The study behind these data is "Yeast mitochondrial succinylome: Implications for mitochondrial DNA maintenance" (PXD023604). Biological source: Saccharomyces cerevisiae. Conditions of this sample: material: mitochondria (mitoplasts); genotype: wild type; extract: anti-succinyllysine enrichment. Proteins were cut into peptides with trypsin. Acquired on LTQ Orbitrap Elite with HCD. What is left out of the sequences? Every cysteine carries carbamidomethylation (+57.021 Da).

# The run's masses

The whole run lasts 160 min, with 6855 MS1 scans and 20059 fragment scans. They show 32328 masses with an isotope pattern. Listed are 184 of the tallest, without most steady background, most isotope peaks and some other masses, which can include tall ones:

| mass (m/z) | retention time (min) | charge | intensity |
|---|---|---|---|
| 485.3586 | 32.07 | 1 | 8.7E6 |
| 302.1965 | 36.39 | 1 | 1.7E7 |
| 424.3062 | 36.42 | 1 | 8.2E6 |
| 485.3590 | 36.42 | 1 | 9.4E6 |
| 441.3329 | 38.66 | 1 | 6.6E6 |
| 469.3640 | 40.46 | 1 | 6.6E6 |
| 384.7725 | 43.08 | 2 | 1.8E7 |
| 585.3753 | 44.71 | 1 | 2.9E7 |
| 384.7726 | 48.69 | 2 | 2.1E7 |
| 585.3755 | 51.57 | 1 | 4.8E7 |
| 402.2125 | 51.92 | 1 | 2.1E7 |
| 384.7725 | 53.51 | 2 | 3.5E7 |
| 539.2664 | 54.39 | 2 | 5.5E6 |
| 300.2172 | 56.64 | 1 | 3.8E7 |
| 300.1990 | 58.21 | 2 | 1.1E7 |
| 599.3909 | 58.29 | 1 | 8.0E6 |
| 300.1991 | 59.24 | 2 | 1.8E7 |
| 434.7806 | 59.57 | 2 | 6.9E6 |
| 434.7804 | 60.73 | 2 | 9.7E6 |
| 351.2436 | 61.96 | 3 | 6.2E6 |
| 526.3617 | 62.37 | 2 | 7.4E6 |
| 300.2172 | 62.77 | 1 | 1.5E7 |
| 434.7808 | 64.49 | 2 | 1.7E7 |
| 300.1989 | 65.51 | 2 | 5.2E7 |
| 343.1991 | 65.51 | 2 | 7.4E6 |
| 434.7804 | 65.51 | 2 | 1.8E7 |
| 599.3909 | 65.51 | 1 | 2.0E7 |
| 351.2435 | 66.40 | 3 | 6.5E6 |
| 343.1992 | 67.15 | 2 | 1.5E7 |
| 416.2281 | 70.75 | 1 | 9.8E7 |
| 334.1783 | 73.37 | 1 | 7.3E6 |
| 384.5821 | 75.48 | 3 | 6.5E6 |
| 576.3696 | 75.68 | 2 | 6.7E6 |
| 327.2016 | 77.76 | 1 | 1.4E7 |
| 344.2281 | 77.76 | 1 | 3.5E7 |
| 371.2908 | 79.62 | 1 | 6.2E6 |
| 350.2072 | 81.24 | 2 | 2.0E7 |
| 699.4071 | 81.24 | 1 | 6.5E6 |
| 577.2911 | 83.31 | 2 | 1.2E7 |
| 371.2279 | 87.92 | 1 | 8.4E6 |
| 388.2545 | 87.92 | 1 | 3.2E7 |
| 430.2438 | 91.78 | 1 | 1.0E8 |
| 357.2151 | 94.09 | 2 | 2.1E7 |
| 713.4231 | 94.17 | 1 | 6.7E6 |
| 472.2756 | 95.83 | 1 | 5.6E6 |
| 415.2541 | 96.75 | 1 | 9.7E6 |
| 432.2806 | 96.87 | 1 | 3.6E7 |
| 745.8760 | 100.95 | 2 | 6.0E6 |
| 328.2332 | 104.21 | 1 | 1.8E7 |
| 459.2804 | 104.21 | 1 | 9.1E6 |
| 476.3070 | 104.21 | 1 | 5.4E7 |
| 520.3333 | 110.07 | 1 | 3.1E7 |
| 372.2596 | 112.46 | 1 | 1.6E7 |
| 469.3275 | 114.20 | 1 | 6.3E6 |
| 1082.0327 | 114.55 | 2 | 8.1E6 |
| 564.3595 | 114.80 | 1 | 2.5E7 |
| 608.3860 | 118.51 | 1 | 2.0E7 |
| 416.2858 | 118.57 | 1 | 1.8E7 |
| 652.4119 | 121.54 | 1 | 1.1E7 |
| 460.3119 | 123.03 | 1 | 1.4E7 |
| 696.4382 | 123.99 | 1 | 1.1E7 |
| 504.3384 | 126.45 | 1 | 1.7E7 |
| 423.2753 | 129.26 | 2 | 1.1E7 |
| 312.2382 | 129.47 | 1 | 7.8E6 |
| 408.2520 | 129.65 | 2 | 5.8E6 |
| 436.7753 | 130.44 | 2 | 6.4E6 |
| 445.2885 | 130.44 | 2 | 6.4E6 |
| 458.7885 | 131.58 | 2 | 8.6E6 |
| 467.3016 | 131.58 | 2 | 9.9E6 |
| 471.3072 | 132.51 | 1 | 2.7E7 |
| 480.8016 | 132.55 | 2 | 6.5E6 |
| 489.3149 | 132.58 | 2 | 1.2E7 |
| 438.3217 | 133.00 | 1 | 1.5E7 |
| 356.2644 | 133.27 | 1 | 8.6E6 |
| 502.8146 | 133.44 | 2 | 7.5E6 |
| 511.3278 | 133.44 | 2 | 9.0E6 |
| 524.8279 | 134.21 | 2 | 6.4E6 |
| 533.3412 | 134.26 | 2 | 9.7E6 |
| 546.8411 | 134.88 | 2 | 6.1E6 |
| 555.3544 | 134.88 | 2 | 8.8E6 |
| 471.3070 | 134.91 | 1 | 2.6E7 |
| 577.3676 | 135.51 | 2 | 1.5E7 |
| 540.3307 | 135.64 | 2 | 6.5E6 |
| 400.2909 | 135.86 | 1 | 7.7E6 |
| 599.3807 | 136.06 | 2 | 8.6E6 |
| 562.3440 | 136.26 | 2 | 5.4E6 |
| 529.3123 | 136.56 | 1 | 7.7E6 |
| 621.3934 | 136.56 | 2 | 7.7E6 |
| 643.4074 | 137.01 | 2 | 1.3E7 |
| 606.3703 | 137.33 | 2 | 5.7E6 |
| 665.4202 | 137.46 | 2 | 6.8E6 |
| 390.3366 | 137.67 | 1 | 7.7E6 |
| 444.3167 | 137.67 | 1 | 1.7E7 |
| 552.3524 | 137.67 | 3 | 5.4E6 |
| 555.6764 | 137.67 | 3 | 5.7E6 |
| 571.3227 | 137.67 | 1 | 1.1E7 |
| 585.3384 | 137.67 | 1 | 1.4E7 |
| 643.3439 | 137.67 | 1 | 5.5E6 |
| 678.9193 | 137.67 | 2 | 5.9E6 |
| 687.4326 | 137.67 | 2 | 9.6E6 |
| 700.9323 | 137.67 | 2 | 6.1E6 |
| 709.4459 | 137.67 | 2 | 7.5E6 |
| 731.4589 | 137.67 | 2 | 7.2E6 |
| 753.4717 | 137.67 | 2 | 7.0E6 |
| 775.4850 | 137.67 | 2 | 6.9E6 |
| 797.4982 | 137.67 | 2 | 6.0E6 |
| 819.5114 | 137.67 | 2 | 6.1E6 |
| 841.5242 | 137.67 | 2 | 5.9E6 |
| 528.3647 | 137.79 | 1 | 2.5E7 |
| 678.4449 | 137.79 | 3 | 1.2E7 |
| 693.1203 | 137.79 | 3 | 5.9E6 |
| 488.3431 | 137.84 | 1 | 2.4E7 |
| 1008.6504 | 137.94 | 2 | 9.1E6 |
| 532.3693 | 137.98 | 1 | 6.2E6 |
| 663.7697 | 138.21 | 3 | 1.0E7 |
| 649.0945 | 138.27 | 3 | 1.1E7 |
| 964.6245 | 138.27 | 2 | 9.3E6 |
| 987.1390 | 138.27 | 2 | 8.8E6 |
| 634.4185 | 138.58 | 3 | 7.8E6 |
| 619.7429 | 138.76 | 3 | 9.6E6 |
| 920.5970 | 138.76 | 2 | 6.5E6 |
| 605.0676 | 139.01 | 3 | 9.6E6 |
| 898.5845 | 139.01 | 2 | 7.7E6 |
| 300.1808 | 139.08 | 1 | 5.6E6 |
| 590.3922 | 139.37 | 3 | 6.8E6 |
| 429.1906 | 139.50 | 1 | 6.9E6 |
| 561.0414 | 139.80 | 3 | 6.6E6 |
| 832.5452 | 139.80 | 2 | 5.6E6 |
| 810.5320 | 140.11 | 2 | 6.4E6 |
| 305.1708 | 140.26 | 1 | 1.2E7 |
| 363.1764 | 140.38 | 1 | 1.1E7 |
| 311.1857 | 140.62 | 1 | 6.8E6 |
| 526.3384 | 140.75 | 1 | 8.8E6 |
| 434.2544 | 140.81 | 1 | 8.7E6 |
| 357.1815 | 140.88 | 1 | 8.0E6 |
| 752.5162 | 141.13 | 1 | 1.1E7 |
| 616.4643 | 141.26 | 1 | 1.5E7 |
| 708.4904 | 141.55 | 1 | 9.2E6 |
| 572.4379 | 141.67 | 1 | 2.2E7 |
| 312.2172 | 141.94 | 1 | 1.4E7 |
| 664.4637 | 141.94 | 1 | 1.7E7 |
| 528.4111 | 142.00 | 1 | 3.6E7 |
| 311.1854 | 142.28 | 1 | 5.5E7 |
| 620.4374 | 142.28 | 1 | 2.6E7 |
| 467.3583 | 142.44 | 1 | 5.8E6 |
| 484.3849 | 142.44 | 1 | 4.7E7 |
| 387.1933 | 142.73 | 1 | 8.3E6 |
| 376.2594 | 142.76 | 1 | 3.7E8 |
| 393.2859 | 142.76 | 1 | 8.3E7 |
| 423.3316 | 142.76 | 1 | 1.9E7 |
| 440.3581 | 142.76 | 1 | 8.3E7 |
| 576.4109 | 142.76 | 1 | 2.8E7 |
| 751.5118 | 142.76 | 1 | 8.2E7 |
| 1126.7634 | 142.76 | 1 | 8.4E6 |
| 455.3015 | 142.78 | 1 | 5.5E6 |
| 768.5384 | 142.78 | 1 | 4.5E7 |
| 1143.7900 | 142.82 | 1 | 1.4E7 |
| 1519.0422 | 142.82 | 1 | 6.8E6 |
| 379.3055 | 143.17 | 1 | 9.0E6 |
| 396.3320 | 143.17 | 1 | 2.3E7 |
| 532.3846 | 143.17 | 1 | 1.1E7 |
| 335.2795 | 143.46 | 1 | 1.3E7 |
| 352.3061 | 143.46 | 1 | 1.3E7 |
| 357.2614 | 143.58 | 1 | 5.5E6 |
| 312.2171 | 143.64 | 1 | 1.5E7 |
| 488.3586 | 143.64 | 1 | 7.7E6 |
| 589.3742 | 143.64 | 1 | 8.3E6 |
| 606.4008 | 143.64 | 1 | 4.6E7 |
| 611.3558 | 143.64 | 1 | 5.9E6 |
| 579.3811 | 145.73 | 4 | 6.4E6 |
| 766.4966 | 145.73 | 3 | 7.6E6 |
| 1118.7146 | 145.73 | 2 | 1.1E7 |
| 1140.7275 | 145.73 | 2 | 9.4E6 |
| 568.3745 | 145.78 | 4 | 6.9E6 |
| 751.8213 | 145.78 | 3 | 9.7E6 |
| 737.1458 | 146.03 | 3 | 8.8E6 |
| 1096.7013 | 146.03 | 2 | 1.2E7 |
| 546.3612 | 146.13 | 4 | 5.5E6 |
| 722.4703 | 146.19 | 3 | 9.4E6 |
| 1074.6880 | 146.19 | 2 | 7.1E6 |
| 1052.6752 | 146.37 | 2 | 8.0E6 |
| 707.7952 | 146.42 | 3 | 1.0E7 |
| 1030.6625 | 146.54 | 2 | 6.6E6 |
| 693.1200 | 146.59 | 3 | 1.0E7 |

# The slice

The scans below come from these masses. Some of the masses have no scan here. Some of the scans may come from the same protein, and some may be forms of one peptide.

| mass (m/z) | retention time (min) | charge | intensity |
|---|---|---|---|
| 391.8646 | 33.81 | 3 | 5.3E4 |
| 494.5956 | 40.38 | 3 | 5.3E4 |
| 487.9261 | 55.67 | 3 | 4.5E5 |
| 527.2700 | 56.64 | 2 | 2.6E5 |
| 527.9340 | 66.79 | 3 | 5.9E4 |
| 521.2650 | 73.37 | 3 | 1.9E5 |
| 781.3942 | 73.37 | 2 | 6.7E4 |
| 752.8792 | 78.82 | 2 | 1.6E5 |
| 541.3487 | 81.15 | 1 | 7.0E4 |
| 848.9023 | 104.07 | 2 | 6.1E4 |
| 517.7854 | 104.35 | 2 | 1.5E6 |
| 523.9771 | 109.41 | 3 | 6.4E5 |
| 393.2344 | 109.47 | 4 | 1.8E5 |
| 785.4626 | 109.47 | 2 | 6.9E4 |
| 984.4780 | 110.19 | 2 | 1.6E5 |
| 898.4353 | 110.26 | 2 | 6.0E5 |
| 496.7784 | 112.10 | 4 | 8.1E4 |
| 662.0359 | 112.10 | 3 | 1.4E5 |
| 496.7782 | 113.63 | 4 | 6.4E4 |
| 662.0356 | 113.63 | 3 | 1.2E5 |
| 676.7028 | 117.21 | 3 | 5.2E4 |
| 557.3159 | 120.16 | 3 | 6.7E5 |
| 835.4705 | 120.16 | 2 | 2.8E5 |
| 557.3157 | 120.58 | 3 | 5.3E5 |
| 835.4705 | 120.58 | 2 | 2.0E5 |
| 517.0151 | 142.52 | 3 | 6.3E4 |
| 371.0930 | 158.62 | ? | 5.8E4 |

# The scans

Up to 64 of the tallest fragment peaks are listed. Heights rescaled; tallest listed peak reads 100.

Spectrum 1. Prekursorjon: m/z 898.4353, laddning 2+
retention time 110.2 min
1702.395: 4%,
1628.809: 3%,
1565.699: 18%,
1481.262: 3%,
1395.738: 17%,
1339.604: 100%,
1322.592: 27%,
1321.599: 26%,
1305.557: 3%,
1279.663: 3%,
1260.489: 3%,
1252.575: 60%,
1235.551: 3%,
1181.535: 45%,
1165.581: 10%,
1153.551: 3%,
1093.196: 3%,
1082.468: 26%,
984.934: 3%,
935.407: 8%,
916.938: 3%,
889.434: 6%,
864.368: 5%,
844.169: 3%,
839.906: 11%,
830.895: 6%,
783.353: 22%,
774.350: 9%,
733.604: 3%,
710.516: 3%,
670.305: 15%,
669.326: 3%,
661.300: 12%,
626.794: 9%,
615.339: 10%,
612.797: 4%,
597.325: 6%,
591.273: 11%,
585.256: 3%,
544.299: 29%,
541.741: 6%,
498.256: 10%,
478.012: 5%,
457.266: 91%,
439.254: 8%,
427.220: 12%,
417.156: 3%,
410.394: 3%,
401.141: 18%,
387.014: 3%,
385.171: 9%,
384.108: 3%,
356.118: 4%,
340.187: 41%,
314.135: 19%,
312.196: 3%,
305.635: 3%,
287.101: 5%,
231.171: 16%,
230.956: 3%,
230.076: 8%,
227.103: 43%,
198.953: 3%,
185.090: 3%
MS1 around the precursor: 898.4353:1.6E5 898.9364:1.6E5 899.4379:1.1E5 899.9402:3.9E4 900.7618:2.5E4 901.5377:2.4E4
Identified fragments:
231.171  y2
457.266  y4
544.299  y5
615.339  y6
1395.738  y13
230.076  b2
287.101  b3
401.141  b4
864.368  b8
935.407  b9
1082.468  b10
541.741  b10 2+
1181.535  b11
591.273  b11 2+
1252.575  b12
626.794  b12 2+
1339.604  b13
670.305  b13 2+
1565.699  b15
783.353  b15 2+
839.906  b16 2+
439.254  y4-H2O
597.325  y6-H2O
384.108  b4-NH3
1235.551  b12-NH3
1321.599  b13-H2O
1322.592  b13-NH3
661.300  b13-H2O 2+
774.350  b15-H2O 2+
830.895  b16-H2O 2+
889.434  p-H2O 2+
227.103  int PE
314.135  int SPE
340.187  int PEL
385.171  int ASPE
427.220  int SPEL
Proposed peptides:
1. NDGNPQTHAFVASPELV: 0.99

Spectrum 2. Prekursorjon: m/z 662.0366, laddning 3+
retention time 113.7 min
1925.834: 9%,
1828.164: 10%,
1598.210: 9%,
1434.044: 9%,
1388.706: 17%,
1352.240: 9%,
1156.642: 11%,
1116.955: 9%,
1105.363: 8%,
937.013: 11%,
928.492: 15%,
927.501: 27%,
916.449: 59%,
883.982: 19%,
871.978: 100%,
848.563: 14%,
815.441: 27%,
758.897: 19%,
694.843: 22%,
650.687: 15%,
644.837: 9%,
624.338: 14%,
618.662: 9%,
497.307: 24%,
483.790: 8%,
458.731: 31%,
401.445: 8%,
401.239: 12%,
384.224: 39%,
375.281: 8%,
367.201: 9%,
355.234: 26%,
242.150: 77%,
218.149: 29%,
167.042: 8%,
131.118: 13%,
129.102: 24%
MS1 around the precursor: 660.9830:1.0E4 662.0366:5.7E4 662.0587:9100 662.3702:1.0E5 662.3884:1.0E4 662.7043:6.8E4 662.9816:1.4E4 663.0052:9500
Identified fragments:
218.149  y2
916.449  y8
458.731  y8 2+
1388.706  y11
694.843  y11 2+
758.897  y12 2+
815.441  y13 2+
871.978  y14 2+
624.338  y15 3+
242.150  b2
355.234  b3
883.982  b14 2+
129.102  y1-H2O
927.501  y15-NH3 2+
Proposed peptides:
1. LQLLKPFK[Succinyl]PWDGKDAK: 0.85
2. anything else: 0.15

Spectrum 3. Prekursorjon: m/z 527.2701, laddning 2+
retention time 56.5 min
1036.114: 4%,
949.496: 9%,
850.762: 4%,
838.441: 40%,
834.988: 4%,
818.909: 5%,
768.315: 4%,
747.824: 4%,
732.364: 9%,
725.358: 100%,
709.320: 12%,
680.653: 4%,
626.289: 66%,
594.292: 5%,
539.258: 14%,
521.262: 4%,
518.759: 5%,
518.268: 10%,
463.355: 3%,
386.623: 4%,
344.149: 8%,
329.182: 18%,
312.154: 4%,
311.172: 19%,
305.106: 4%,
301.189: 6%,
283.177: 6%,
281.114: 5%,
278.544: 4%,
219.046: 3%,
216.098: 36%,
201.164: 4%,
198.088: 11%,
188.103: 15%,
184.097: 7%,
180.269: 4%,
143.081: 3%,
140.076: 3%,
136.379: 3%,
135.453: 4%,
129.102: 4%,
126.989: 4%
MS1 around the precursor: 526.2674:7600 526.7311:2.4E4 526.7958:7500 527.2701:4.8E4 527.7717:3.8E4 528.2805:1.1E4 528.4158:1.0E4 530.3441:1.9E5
Identified fragments:
539.258  y4
626.289  y5
725.358  y6
838.441  y7
216.098  b2
329.182  b3
198.088  b2-H2O
311.172  b3-H2O
312.154  b3-NH3
188.103  a2
301.189  a3
518.268  p-H2O 2+
518.759  p-NH3 2+
Proposed peptides:
1. NTIVSSYNR: 0.99

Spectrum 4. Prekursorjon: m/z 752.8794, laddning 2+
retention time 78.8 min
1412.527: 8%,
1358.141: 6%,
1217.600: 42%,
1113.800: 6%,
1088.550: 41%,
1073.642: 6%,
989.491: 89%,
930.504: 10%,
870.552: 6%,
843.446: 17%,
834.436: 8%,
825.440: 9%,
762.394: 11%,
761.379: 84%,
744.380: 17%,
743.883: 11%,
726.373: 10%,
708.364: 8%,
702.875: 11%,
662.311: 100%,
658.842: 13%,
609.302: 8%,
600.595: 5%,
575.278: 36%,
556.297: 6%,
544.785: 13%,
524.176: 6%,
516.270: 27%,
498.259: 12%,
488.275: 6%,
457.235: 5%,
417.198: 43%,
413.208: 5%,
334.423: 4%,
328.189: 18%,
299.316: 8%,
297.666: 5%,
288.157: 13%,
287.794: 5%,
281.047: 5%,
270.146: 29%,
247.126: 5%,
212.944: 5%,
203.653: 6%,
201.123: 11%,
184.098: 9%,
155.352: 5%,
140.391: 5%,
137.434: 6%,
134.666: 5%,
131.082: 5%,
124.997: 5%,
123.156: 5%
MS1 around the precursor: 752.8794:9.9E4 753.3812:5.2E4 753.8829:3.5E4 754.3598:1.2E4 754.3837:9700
Identified fragments:
575.278  y5
662.311  y6
761.379  y7
989.491  y8
1088.550  y9
544.785  y9 2+
1217.600  y10
609.302  y10 2+
658.842  y11 2+
288.157  b3
417.198  b4
516.270  b5
744.380  b6
843.446  b7
270.146  b3-H2O
498.259  b5-H2O
726.373  b6-H2O
825.440  b7-H2O
457.235  b8-NH3 2+
488.275  a5
743.883  p-H2O 2+
201.123  int TV
328.189  int VK[Succinyl]
556.297  int VEVK[Succinyl]
Proposed peptides:
1. STVEVK[Succinyl]VSPTSDR: 0.99

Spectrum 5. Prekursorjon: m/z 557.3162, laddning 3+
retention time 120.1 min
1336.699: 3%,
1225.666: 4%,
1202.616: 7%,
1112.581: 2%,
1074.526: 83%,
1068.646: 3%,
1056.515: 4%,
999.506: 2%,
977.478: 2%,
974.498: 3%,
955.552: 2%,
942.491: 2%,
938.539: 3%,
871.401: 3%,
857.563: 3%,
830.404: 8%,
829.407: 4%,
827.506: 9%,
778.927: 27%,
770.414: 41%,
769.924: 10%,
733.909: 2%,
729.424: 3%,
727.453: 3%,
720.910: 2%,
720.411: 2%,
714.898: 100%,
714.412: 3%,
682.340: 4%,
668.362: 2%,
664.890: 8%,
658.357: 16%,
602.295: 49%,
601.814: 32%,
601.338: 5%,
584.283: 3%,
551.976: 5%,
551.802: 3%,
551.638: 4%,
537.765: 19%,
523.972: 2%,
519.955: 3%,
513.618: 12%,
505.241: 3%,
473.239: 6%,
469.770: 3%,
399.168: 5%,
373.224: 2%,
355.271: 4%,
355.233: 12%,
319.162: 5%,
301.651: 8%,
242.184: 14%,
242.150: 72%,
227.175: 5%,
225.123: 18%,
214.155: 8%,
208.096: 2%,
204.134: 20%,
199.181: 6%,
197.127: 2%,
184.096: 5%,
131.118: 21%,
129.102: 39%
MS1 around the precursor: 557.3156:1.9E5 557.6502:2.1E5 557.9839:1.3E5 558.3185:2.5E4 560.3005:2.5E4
Against scan 2, the neutral mass is about 314.16 Da lighter. Shared peaks include that scan's b2 and b3. Moved by the same mass, divided by the ion's charge: that scan's y8 to 602.295 (y5 here), y8 2+ to 301.651 (y5 2+ here), y11 to 1074.526 (y8 here), y11 2+ to 537.765 (y8 2+ here), y12 2+ to 601.814 (y9 2+ here).
Identified fragments:
204.134  y2
319.162  y3
505.241  y4
602.295  y5
301.651  y5 2+
830.404  y6
977.478  y7
1074.526  y8
537.765  y8 2+
1202.616  y9
601.814  y9 2+
658.357  y10 2+
714.898  y11 2+
778.927  y12 2+
242.150  b2
355.233  b3
1068.646  b8
733.909  b11 2+
129.102  y1-H2O
584.283  y5-H2O
1056.515  y8-H2O
769.924  y12-H2O 2+
770.414  y12-NH3 2+
225.123  b2-NH3
214.155  a2
551.638  p-NH3 3+
199.181  int LL-CO
227.175  int LL
355.271  int LLK
373.224  int KPF
399.168  int PWD
473.239  int PFK[Succinyl]
601.338  int KPFK[Succinyl]
871.401  int PFK[Succinyl]PWD
551.976  p-NH3 3+ M+1
Proposed peptides:
1. LQLLKPFK[Succinyl]PWDGK: 0.99

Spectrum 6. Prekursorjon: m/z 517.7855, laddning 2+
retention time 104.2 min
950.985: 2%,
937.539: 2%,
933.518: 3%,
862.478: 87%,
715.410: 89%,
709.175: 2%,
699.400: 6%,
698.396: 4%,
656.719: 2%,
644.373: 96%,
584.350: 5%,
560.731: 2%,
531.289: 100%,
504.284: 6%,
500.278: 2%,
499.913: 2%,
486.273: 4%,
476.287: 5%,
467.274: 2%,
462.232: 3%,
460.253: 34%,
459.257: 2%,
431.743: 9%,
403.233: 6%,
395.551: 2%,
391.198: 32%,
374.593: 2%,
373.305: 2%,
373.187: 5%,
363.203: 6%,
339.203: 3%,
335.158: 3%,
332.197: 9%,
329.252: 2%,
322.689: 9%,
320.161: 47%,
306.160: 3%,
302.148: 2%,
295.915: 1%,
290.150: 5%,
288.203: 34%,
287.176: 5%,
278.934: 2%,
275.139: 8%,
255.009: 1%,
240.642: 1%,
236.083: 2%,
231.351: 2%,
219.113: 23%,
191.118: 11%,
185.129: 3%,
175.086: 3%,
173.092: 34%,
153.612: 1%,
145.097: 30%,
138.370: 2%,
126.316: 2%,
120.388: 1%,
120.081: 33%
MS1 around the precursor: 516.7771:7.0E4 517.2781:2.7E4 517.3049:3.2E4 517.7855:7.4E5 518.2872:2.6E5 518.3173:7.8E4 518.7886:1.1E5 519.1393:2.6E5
Identified fragments:
288.203  y2
403.233  y3
460.253  y4
531.289  y5
644.373  y6
322.689  y6 2+
715.410  y7
862.478  y8
431.743  y8 2+
933.518  y9
173.092  b2
320.161  b3
391.198  b4
504.284  b5
302.148  b3-H2O
373.187  b4-H2O
486.273  b5-H2O
145.097  a2
363.203  a4
476.287  a5
185.129  int AI
191.118  int AF-CO
219.113  int AF
290.150  int AFA
332.197  int FAI
120.081  imm(F)
Proposed peptides:
1. TAFAIAGDLR: 0.99

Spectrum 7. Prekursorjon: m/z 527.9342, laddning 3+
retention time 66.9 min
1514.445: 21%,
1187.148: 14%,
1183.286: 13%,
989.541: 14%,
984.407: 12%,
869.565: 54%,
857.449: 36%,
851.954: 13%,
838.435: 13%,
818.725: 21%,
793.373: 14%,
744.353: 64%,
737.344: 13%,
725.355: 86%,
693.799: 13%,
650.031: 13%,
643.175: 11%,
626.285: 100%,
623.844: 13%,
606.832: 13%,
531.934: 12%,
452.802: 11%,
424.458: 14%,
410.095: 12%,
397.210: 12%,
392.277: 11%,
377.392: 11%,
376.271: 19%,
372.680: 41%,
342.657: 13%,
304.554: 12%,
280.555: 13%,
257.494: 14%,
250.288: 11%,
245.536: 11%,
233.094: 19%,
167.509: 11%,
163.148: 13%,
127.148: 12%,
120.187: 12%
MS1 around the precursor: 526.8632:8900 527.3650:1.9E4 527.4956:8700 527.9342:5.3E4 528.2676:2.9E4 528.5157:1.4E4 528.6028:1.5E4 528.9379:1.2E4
Compared with scan 3, this peptide measures about 528.26 Da heavier. Shared peaks include that scan's y5, y6 and y7. Moved by the same mass: that scan's b2 to 744.353 (b6 here), b3 to 857.449 (b7 here).
Identified fragments:
626.285  y5
725.355  y6
838.435  y7
744.353  b6
372.680  b6 2+
857.449  b7
Proposed peptides:
1. K[Succinyl]GDKNTIVSSYNR: 0.65
2. KGDK[Succinyl]NTIVSSYNR: 0.25
Same sequence; the site is what is uncertain.

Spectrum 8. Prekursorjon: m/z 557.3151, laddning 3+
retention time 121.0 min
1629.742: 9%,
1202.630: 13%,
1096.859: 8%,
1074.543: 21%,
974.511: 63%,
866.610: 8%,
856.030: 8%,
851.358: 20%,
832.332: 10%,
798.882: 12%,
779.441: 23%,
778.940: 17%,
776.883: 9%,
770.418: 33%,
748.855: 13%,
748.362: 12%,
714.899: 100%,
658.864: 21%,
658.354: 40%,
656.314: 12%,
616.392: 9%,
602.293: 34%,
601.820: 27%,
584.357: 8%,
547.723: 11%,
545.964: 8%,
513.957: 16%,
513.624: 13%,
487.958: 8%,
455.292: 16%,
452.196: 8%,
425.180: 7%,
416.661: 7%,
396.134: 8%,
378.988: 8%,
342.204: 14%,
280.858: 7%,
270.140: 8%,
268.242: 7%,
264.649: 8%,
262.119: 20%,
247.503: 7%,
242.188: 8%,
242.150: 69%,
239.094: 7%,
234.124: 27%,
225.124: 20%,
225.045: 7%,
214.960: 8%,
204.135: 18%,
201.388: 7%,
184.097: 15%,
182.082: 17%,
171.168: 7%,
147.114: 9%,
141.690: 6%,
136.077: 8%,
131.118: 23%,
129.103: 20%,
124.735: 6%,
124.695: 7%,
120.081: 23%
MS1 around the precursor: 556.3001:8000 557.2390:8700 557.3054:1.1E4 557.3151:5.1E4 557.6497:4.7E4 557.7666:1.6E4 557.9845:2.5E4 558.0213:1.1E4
Same precursor as scan 5. A modification may sit on another residue here, which would move the fragments between the two sites. Shared peaks include that scan's b2, y2, y5, y9, y9 2+, y10 2+, y11 2+ and y12 2+.
Identified fragments:
147.114  y1
204.135  y2
602.293  y5
974.511  y8
1202.630  y9
601.820  y9 2+
658.354  y10 2+
714.899  y11 2+
778.940  y12 2+
242.150  b2
129.103  y1-H2O
770.418  y12-NH3 2+
225.124  b2-NH3
342.204  int LK[Succinyl]
120.081  imm(F)
779.441  y12 2+ M+1
Proposed peptides:
1. LQLLK[Succinyl]PFKPWDGK: 0.95

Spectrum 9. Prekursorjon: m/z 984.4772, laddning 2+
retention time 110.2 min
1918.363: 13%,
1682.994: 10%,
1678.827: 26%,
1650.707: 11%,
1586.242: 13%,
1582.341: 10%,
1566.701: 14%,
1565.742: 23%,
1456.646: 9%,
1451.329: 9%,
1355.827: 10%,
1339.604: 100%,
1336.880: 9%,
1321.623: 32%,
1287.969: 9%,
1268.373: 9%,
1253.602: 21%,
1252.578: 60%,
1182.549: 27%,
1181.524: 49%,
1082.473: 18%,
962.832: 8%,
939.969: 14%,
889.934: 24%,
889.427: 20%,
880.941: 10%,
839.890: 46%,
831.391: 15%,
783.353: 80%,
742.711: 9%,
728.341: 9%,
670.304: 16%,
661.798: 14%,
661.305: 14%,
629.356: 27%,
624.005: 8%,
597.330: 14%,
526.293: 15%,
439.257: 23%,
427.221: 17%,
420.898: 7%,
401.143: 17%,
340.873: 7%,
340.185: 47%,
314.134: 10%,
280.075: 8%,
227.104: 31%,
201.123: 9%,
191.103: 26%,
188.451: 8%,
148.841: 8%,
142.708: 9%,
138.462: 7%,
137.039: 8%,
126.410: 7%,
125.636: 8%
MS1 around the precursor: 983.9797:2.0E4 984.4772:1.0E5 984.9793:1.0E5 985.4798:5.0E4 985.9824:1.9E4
Against scan 1, the neutral mass is about 172.08 Da heavier. Shared peaks include scan 1's b4, b10, b11, b12, b13, b13 2+, b15 2+ and b16 2+. Moved by the same mass: scan 1's y4 to 629.356 (y6 here).
Identified fragments:
191.103  y2
629.356  y6
401.143  b4
1082.473  b10
1181.524  b11
1252.578  b12
1339.604  b13
670.304  b13 2+
783.353  b15 2+
839.890  b16 2+
889.427  b17 2+
939.969  b18 2+
661.305  b13-H2O 2+
661.798  b13-NH3 2+
831.391  b16-NH3 2+
201.123  int VT
227.104  int PE
314.134  int SPE
340.185  int PEL
427.221  int SPEL
439.257  int PELV
889.934  b17 2+ M+1
Proposed peptides:
1. NDGNPQTHAFVASPELVTA: 0.99

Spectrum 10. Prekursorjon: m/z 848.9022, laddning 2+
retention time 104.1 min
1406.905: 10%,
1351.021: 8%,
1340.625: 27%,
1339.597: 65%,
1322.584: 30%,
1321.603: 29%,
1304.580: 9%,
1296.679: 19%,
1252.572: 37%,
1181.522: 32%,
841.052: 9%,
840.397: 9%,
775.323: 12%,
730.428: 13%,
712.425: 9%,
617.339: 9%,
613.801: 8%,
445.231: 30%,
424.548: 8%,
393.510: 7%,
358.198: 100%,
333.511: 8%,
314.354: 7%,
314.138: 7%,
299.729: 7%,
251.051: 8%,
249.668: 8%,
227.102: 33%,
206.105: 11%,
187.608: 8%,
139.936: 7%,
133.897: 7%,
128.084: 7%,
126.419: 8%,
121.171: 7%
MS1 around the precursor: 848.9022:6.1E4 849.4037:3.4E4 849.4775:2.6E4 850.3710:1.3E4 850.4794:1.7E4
Compared with scan 1, this peptide measures about 99.07 Da lighter. The peaks in common include that scan's b11, b12 and b13. Moved by the same mass: that scan's y4 to 358.198 (y3 here), y5 to 445.231 (y4 here), y13 to 1296.679 (y12 here).
Identified fragments:
358.198  y3
445.231  y4
1296.679  y12
1181.522  b11
1252.572  b12
1339.597  b13
1321.603  b13-H2O
1322.584  b13-NH3
840.397  p-NH3 2+
227.102  int PE
Proposed peptides:
1. NDGNPQTHAFVASPEL: 0.85
2. anything else: 0.15

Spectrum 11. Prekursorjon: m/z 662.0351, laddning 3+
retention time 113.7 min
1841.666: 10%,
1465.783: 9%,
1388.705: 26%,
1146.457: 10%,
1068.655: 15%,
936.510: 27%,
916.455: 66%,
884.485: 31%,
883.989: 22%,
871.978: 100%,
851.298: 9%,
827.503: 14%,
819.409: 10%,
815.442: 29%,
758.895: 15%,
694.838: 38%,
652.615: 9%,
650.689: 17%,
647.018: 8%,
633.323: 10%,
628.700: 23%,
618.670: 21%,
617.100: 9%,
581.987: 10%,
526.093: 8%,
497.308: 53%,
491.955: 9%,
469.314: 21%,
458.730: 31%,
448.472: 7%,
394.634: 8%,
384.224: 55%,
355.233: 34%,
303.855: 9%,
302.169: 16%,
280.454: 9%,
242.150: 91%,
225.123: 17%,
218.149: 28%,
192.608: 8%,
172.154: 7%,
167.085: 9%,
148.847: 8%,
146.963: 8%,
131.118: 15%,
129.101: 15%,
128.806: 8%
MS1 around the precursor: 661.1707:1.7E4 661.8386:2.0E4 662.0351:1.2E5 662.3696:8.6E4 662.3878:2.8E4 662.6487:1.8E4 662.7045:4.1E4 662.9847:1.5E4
Same precursor as scan 2 and at about the same time. The peaks in common include scan 2's y2, y8, y8 2+, y11, y11 2+, y12 2+, y13 2+ and y14 2+.
Identified fragments:
218.149  y2
633.323  y6
819.409  y7
916.455  y8
458.730  y8 2+
1388.705  y11
694.838  y11 2+
758.895  y12 2+
815.442  y13 2+
871.978  y14 2+
242.150  b2
355.233  b3
1068.655  b8
883.989  b14 2+
129.101  y1-H2O
225.123  b2-NH3
884.485  b14 2+ M+1
Proposed peptides:
1. LQLLKPFK[Succinyl]PWDGKDAK: 0.99

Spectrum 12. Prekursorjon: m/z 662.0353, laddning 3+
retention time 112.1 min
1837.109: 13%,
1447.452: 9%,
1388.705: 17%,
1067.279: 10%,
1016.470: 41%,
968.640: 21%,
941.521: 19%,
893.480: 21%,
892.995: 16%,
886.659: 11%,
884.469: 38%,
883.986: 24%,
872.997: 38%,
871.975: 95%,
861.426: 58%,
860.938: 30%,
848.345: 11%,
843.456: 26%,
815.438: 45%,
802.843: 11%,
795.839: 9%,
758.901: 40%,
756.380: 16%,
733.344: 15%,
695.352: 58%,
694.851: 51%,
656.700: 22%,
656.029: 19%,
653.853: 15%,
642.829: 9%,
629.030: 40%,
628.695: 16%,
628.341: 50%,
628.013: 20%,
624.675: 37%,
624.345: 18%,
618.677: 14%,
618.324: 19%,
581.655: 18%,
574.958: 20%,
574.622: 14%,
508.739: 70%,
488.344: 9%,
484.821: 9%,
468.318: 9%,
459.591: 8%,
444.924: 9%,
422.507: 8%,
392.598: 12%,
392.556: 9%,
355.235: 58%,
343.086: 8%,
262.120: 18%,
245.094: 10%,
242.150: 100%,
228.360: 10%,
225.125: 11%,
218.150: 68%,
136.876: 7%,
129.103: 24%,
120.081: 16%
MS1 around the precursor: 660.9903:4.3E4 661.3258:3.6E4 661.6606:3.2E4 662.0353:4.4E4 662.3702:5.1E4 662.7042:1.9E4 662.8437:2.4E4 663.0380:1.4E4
The same precursor as scan 11, but 2 min earlier. A modification may sit on another residue here, which would move the fragments between the two sites. Shared peaks include scan 11's b3, b14 2+, y2, y11, y11 2+, y12 2+, y13 2+ and y14 2+.
Identified fragments:
218.150  y2
733.344  y6
1016.470  y8
508.739  y8 2+
1388.705  y11
694.851  y11 2+
758.901  y12 2+
815.438  y13 2+
871.975  y14 2+
581.655  y14 3+
624.345  y15 3+
242.150  b2
355.235  b3
468.318  b4
968.640  b8
484.821  b8 2+
883.986  b14 2+
129.103  y1-H2O
225.125  b2-NH3
656.029  p-H2O 3+
120.081  imm(F)
624.675  y15 3+ M+1
695.352  y11 2+ M+1
Proposed peptides:
1. LQLLKPFKPWDGK[Succinyl]DAK: 0.90

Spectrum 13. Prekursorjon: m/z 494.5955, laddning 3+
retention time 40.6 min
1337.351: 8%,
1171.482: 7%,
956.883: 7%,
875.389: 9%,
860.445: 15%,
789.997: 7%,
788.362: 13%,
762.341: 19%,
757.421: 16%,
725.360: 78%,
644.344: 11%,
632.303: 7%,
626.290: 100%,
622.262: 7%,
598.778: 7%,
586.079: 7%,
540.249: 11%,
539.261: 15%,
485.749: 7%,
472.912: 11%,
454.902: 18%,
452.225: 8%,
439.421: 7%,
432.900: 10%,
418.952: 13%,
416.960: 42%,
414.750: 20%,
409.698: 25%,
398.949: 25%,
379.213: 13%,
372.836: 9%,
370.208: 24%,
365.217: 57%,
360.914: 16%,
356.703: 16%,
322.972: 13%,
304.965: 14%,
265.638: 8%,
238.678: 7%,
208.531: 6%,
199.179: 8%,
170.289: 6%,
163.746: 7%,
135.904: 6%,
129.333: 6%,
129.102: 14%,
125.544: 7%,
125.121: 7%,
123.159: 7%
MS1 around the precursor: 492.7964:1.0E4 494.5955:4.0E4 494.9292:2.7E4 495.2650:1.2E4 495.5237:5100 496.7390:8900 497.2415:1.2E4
Relative to scan 3, this peptide measures about 428.24 Da heavier. Recurring here: scan 3's y4, y5 and y6. Shifted by that mass: scan 3's b2 to 644.344 (b6 here), b3 to 757.421 (b7 here).
Identified fragments:
452.225  y3
539.261  y4
626.290  y5
725.360  y6
644.344  b6
757.421  b7
379.213  b7 2+
370.208  b7-H2O 2+
Proposed peptides:
1. KGDKNTIVSSYNR: 0.90

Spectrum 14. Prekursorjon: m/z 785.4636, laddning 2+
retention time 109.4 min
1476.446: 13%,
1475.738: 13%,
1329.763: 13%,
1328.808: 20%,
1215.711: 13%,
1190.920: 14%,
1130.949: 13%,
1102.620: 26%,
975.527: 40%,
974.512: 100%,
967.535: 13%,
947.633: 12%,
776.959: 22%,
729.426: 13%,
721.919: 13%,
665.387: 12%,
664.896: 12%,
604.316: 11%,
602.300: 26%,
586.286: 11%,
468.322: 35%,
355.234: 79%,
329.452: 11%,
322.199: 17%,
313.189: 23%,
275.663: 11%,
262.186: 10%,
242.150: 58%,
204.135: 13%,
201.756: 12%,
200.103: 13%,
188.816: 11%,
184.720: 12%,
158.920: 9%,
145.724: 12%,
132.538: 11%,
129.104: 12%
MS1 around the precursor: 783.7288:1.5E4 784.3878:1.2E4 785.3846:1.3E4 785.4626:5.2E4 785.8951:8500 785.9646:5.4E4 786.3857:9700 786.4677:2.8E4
Against scan 8, the neutral mass is about 100.01 Da lighter. Shared peaks include scan 8's b2, y2, y5 and y8. Moved by the same mass, divided by the ion's charge: that scan's y9 to 1102.620, y11 2+ to 664.896.
Identified fragments:
204.135  y2
602.300  y5
974.512  y8
1102.620  y9
1215.711  y10
1328.808  y11
664.896  y11 2+
242.150  b2
355.234  b3
468.322  b4
129.104  y1-H2O
776.959  p-NH3 2+
Proposed peptides:
1. LQLLKPFKPWDGK: 0.99

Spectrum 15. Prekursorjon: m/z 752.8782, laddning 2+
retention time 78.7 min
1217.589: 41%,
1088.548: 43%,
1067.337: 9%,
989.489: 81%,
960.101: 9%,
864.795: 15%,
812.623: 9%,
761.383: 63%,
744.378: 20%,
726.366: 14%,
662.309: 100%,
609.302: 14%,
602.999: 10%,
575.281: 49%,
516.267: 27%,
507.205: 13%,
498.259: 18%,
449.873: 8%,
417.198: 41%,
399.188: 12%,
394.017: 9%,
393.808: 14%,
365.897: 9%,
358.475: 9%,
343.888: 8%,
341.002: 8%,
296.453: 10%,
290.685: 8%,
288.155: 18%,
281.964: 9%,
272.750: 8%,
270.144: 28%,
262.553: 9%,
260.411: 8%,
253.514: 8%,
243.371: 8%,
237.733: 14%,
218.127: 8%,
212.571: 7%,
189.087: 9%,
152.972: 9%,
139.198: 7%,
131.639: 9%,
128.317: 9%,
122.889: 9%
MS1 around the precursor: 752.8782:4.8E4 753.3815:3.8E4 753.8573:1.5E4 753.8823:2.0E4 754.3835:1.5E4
Same precursor as scan 4 and at about the same time. The peaks in common include scan 4's b6, y5, y6, y7, y8, y9, y10 and y10 2+.
Identified fragments:
575.281  y5
662.309  y6
761.383  y7
989.489  y8
1088.548  y9
1217.589  y10
609.302  y10 2+
189.087  b2
288.155  b3
417.198  b4
516.267  b5
744.378  b6
270.144  b3-H2O
399.188  b4-H2O
498.259  b5-H2O
726.366  b6-H2O
Proposed peptides:
1. STVEVK[Succinyl]VSPTSDR: 0.99

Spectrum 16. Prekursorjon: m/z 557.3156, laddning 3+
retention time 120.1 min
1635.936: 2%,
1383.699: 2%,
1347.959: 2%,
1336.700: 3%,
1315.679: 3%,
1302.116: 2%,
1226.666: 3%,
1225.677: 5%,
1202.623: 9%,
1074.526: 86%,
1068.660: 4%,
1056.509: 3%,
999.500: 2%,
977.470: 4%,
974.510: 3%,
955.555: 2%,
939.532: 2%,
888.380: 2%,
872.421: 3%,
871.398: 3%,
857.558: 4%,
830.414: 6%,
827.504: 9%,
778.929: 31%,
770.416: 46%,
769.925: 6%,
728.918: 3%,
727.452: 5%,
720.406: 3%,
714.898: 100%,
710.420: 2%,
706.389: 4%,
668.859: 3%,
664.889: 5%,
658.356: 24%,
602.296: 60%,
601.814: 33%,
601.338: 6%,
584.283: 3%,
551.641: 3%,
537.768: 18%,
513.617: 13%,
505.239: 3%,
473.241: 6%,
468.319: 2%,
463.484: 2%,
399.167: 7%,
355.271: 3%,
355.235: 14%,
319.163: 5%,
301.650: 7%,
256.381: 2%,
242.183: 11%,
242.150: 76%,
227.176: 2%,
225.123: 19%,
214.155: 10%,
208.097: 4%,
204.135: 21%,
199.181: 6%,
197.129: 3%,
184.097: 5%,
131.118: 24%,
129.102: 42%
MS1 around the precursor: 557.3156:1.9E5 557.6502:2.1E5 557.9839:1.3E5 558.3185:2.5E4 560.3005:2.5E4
Same precursor as scan 8. A modification may sit on another residue here, which would move the fragments between the two sites. Shared peaks include scan 8's b2, y2, y5, y9, y9 2+, y10 2+, y11 2+ and y12 2+.
Identified fragments:
204.135  y2
319.163  y3
505.239  y4
602.296  y5
301.650  y5 2+
830.414  y6
977.470  y7
1074.526  y8
537.768  y8 2+
1202.623  y9
601.814  y9 2+
658.356  y10 2+
714.898  y11 2+
778.929  y12 2+
242.150  b2
355.235  b3
468.319  b4
129.102  y1-H2O
584.283  y5-H2O
1056.509  y8-H2O
706.389  y11-NH3 2+
769.925  y12-H2O 2+
770.416  y12-NH3 2+
225.123  b2-NH3
214.155  a2
551.641  p-NH3 3+
199.181  int LL-CO
227.176  int LL
355.271  int LLK
399.167  int PWD
473.241  int PFK[Succinyl]
601.338  int KPFK[Succinyl]
871.398  int PFK[Succinyl]PWD
Proposed peptides:
1. LQLLKPFK[Succinyl]PWDGK: 0.99

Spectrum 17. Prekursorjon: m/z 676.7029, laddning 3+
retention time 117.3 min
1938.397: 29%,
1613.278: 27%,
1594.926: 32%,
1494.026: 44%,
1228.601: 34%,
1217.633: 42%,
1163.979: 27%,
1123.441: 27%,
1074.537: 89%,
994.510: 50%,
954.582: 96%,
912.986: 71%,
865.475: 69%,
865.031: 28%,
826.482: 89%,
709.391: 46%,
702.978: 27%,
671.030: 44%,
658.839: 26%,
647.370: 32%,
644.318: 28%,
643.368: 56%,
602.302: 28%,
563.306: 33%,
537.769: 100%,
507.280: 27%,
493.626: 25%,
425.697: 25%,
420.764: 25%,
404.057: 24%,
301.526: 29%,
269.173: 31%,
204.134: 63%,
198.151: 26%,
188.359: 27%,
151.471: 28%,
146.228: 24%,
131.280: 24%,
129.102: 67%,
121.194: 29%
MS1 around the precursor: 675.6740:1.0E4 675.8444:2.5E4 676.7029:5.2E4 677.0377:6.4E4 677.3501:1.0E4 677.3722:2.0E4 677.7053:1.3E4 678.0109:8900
Identified fragments:
204.134  y2
602.302  y5
1074.537  y8
537.769  y8 2+
826.482  b7
954.582  b8
912.986  b14 2+
129.102  y1-H2O
671.030  p-NH3 3+
Proposed peptides:
1. SDRLQLLKPFK[Succinyl]PWDGK: 0.40
2. anything else: 0.60

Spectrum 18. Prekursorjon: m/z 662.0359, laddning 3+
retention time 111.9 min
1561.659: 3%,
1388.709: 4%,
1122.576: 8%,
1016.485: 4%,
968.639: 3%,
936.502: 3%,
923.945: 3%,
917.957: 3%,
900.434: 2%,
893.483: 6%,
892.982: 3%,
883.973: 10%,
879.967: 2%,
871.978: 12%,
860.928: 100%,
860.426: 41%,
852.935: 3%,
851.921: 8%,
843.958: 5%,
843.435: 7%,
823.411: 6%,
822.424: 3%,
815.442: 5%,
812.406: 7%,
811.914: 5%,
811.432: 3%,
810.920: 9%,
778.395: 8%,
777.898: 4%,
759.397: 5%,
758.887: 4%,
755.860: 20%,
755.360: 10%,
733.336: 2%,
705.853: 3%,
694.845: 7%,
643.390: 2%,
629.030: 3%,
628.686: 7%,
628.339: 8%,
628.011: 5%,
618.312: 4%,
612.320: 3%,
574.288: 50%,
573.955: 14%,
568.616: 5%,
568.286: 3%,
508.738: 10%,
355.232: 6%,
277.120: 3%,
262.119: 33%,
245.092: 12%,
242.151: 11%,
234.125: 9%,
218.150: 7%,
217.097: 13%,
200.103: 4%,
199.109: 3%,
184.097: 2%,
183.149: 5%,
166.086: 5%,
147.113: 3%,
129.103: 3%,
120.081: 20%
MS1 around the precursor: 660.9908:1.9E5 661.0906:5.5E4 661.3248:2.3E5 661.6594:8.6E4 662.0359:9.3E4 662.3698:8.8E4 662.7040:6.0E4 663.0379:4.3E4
Same precursor as scan 12 and at about the same time. Shared peaks include scan 12's y6, y8, y8 2+, y11, y11 2+, y12 2+, y13 2+ and y14 2+.
Identified fragments:
147.113  y1
218.150  y2
618.312  y5
733.336  y6
1016.485  y8
508.738  y8 2+
1388.709  y11
694.845  y11 2+
758.887  y12 2+
815.442  y13 2+
871.978  y14 2+
242.151  b2
355.232  b3
968.639  b8
883.973  b14 2+
129.103  y1-H2O
120.081  imm(F)
Proposed peptides:
1. LQLLKPFKPWDGK[Succinyl]DAK: 0.99

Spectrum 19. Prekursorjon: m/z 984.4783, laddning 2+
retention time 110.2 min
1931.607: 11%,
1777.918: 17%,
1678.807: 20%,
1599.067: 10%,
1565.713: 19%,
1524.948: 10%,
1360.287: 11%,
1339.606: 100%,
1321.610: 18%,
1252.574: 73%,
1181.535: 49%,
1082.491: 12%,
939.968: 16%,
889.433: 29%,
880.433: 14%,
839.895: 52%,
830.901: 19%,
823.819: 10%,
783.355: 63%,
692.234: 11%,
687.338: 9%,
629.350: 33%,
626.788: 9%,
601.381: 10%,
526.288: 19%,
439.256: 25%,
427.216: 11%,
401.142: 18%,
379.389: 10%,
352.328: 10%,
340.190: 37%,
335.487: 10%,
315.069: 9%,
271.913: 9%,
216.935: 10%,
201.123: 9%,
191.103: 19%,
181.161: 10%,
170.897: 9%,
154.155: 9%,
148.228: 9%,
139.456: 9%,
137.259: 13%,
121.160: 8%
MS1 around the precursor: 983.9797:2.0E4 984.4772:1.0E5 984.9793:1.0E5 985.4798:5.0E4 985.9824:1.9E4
Same precursor as scan 9 and at about the same time. Shared peaks include that scan's b12, b13, b15 2+, b16 2+, b17 2+, b18 2+, y2 and y6.
Identified fragments:
191.103  y2
629.350  y6
401.142  b4
1181.535  b11
1252.574  b12
626.788  b12 2+
1339.606  b13
1565.713  b15
783.355  b15 2+
1678.807  b16
839.895  b16 2+
889.433  b17 2+
939.968  b18 2+
1321.610  b13-H2O
830.901  b16-H2O 2+
880.433  b17-H2O 2+
201.123  int VT
340.190  int PEL
439.256  int PELV
Proposed peptides:
1. NDGNPQTHAFVASPELVTA: 0.90

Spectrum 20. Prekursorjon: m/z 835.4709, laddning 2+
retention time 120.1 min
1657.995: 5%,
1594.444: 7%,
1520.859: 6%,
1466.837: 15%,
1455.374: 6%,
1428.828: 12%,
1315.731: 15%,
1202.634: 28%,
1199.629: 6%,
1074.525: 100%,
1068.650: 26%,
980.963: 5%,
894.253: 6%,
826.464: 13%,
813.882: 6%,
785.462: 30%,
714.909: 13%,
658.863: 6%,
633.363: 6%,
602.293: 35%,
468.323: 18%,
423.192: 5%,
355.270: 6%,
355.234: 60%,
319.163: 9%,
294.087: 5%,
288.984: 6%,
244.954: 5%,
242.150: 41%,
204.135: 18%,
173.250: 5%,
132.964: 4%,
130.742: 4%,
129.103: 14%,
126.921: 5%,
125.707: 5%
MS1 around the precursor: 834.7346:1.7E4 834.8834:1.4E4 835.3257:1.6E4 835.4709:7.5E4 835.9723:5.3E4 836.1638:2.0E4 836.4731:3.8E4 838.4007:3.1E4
Same neutral mass as scan 5, in a different charge state and at about the same time. Recurring here: that scan's b3, b8, y2, y3, y5, y8, y9 and y11 2+.
Identified fragments:
204.135  y2
319.163  y3
602.293  y5
1074.525  y8
1202.634  y9
714.909  y11 2+
242.150  b2
355.234  b3
468.323  b4
1068.650  b8
129.103  y1-H2O
826.464  p-H2O 2+
355.270  int LLK
Proposed peptides:
1. LQLLKPFK[Succinyl]PWDGK: 0.99

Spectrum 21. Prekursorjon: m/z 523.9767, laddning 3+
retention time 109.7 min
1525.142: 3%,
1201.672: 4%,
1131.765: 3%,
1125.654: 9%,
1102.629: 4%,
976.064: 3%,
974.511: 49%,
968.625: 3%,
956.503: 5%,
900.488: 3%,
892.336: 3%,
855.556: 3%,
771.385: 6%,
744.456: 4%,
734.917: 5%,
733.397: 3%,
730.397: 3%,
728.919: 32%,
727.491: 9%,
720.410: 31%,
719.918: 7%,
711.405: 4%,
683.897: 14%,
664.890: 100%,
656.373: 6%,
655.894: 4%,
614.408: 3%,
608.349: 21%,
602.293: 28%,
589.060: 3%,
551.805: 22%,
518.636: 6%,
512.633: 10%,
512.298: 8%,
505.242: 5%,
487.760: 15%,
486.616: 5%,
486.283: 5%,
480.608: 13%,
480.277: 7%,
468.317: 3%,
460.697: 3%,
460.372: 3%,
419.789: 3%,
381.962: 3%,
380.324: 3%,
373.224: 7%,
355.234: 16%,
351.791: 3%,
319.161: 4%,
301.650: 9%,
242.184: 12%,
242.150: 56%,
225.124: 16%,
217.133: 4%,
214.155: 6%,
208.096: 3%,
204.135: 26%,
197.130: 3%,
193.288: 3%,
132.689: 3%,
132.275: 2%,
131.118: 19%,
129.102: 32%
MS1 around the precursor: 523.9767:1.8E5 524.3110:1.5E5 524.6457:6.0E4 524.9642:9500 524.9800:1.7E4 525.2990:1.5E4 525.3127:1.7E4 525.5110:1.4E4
The same neutral mass as scan 14, in a different charge state and at about the same time. Shared peaks include scan 14's b2, b3, b4, y2, y5, y8 and y11 2+.
Identified fragments:
204.135  y2
319.161  y3
505.242  y4
602.293  y5
301.650  y5 2+
730.397  y6
974.511  y8
487.760  y8 2+
551.805  y9 2+
608.349  y10 2+
664.890  y11 2+
728.919  y12 2+
486.283  y12 3+
242.150  b2
355.234  b3
468.317  b4
968.625  b8
683.897  b11 2+
129.102  y1-H2O
956.503  y8-H2O
656.373  y11-NH3 2+
719.918  y12-H2O 2+
720.410  y12-NH3 2+
225.124  b2-NH3
214.155  a2
373.224  int KPF
771.385  int PFKPWD
486.616  y12 3+ M+1
Proposed peptides:
1. LQLLKPFKPWDGK: 0.99

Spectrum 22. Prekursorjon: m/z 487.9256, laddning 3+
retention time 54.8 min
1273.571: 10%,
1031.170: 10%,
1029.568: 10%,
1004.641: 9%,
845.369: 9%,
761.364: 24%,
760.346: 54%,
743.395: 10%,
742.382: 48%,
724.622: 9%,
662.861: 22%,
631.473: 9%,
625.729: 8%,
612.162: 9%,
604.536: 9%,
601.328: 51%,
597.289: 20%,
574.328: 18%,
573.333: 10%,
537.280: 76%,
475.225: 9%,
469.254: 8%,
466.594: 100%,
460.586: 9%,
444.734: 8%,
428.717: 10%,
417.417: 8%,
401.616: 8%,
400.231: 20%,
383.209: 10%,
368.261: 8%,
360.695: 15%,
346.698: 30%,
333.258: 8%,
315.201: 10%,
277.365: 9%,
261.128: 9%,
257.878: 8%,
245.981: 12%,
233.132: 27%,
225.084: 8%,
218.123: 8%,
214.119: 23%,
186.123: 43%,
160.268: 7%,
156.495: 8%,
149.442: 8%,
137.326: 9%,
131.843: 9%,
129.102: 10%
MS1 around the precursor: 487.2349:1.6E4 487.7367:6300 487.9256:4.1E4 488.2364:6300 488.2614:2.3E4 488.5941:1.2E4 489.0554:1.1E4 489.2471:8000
Identified fragments:
400.231  y3
742.382  y7
537.280  y10 2+
601.328  y11 2+
261.128  b2
360.695  b6 2+
475.225  b9 2+
383.209  y3-NH3
469.254  b4-NH3
233.132  a2
466.594  p-CH4SO 3+
Proposed peptides:
1. M[Oxidation]LKPPHGDGLPQR: 0.65
2. anything else: 0.35

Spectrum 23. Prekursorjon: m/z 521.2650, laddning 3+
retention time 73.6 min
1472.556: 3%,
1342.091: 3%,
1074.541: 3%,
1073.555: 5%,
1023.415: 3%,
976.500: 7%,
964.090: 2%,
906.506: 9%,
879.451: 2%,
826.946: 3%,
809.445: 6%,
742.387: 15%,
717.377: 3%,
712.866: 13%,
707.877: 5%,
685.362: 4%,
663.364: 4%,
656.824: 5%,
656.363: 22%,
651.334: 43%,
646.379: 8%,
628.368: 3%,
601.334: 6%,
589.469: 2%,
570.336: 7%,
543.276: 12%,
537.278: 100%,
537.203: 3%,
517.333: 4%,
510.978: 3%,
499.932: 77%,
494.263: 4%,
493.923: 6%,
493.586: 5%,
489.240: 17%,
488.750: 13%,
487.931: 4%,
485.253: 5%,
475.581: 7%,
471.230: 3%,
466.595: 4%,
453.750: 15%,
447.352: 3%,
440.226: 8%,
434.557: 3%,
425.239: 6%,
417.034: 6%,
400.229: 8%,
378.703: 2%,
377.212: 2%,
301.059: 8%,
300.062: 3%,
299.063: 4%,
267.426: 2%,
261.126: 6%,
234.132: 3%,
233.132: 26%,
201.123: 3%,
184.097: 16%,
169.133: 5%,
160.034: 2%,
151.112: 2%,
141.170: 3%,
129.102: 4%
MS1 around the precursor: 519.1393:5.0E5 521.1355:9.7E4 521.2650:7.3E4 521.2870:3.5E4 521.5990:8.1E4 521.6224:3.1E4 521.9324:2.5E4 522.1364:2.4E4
Identified fragments:
400.229  y3
570.336  y5
685.362  y6
742.387  y7
879.451  y8
440.226  y8 2+
976.500  y9
488.750  y9 2+
1073.555  y10
537.278  y10 2+
651.334  y11 2+
434.557  y11 3+
707.877  y12 2+
261.126  b2
489.240  b3
425.239  b3-CH4SO
471.230  b3-H2O
233.132  a2
499.932  p-CH4SO 3+
Proposed peptides:
1. M[Oxidation]LK[Succinyl]PPHGDGLPQR: 0.90

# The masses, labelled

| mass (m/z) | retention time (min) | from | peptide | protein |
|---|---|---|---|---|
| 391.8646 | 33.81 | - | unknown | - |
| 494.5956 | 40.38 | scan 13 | KGDKNTIVSSYNR | ACO1 |
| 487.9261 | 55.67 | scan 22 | M[Oxidation]LKPPHGDGLPQR (uncertain) | ACO1, if the peptide is right |
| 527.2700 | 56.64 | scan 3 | NTIVSSYNR | ACO1 |
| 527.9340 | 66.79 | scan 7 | K[Succinyl]GDKNTIVSSYNR (site uncertain) | ACO1 |
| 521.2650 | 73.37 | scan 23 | M[Oxidation]LK[Succinyl]PPHGDGLPQR | ACO1 |
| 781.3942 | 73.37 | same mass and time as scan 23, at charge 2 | M[Oxidation]LK[Succinyl]PPHGDGLPQR | ACO1 |
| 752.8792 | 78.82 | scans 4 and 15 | STVEVK[Succinyl]VSPTSDR | ACO1 |
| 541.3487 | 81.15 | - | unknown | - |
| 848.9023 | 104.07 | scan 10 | NDGNPQTHAFVASPEL | ACO1 |
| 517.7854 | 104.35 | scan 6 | TAFAIAGDLR | ACO1 |
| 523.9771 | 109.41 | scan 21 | LQLLKPFKPWDGK | ACO1 |
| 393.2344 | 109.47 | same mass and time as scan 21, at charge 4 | LQLLKPFKPWDGK | ACO1 |
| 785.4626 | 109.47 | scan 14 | LQLLKPFKPWDGK | ACO1 |
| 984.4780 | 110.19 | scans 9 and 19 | NDGNPQTHAFVASPELVTA | ACO1 |
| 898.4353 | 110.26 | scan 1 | NDGNPQTHAFVASPELV | ACO1 |
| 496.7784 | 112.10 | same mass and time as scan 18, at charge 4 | LQLLKPFKPWDGK[Succinyl]DAK | ACO1 |
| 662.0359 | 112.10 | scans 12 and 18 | LQLLKPFKPWDGK[Succinyl]DAK | ACO1 |
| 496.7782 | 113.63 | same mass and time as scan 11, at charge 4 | LQLLKPFK[Succinyl]PWDGKDAK | ACO1 |
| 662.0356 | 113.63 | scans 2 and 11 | LQLLKPFK[Succinyl]PWDGKDAK | ACO1 |
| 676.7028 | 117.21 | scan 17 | SDRLQLLKPFK[Succinyl]PWDGK (only a guess) | ACO1, if the peptide is right |
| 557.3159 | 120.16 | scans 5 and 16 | LQLLKPFK[Succinyl]PWDGK | ACO1 |
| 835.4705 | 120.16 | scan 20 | LQLLKPFK[Succinyl]PWDGK | ACO1 |
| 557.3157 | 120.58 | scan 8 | LQLLK[Succinyl]PFKPWDGK | ACO1 |
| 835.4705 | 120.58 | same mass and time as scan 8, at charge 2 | LQLLK[Succinyl]PFKPWDGK | ACO1 |
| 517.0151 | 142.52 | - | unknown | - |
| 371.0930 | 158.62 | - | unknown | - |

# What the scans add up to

- Scans 1, 2, 3, 4, 5, 6, 7, 8, 9, 10, 11, 12, 13, 14, 15, 16, 18, 19, 20, 21 and 23: 10 peptides of Aconitate hydratase, mitochondrial (ACO1, P19414). These scans cover residues 459-471, 477-503, 520-532 and 549-577 of its 778 residues. Scans 17 and 22 may belong here too.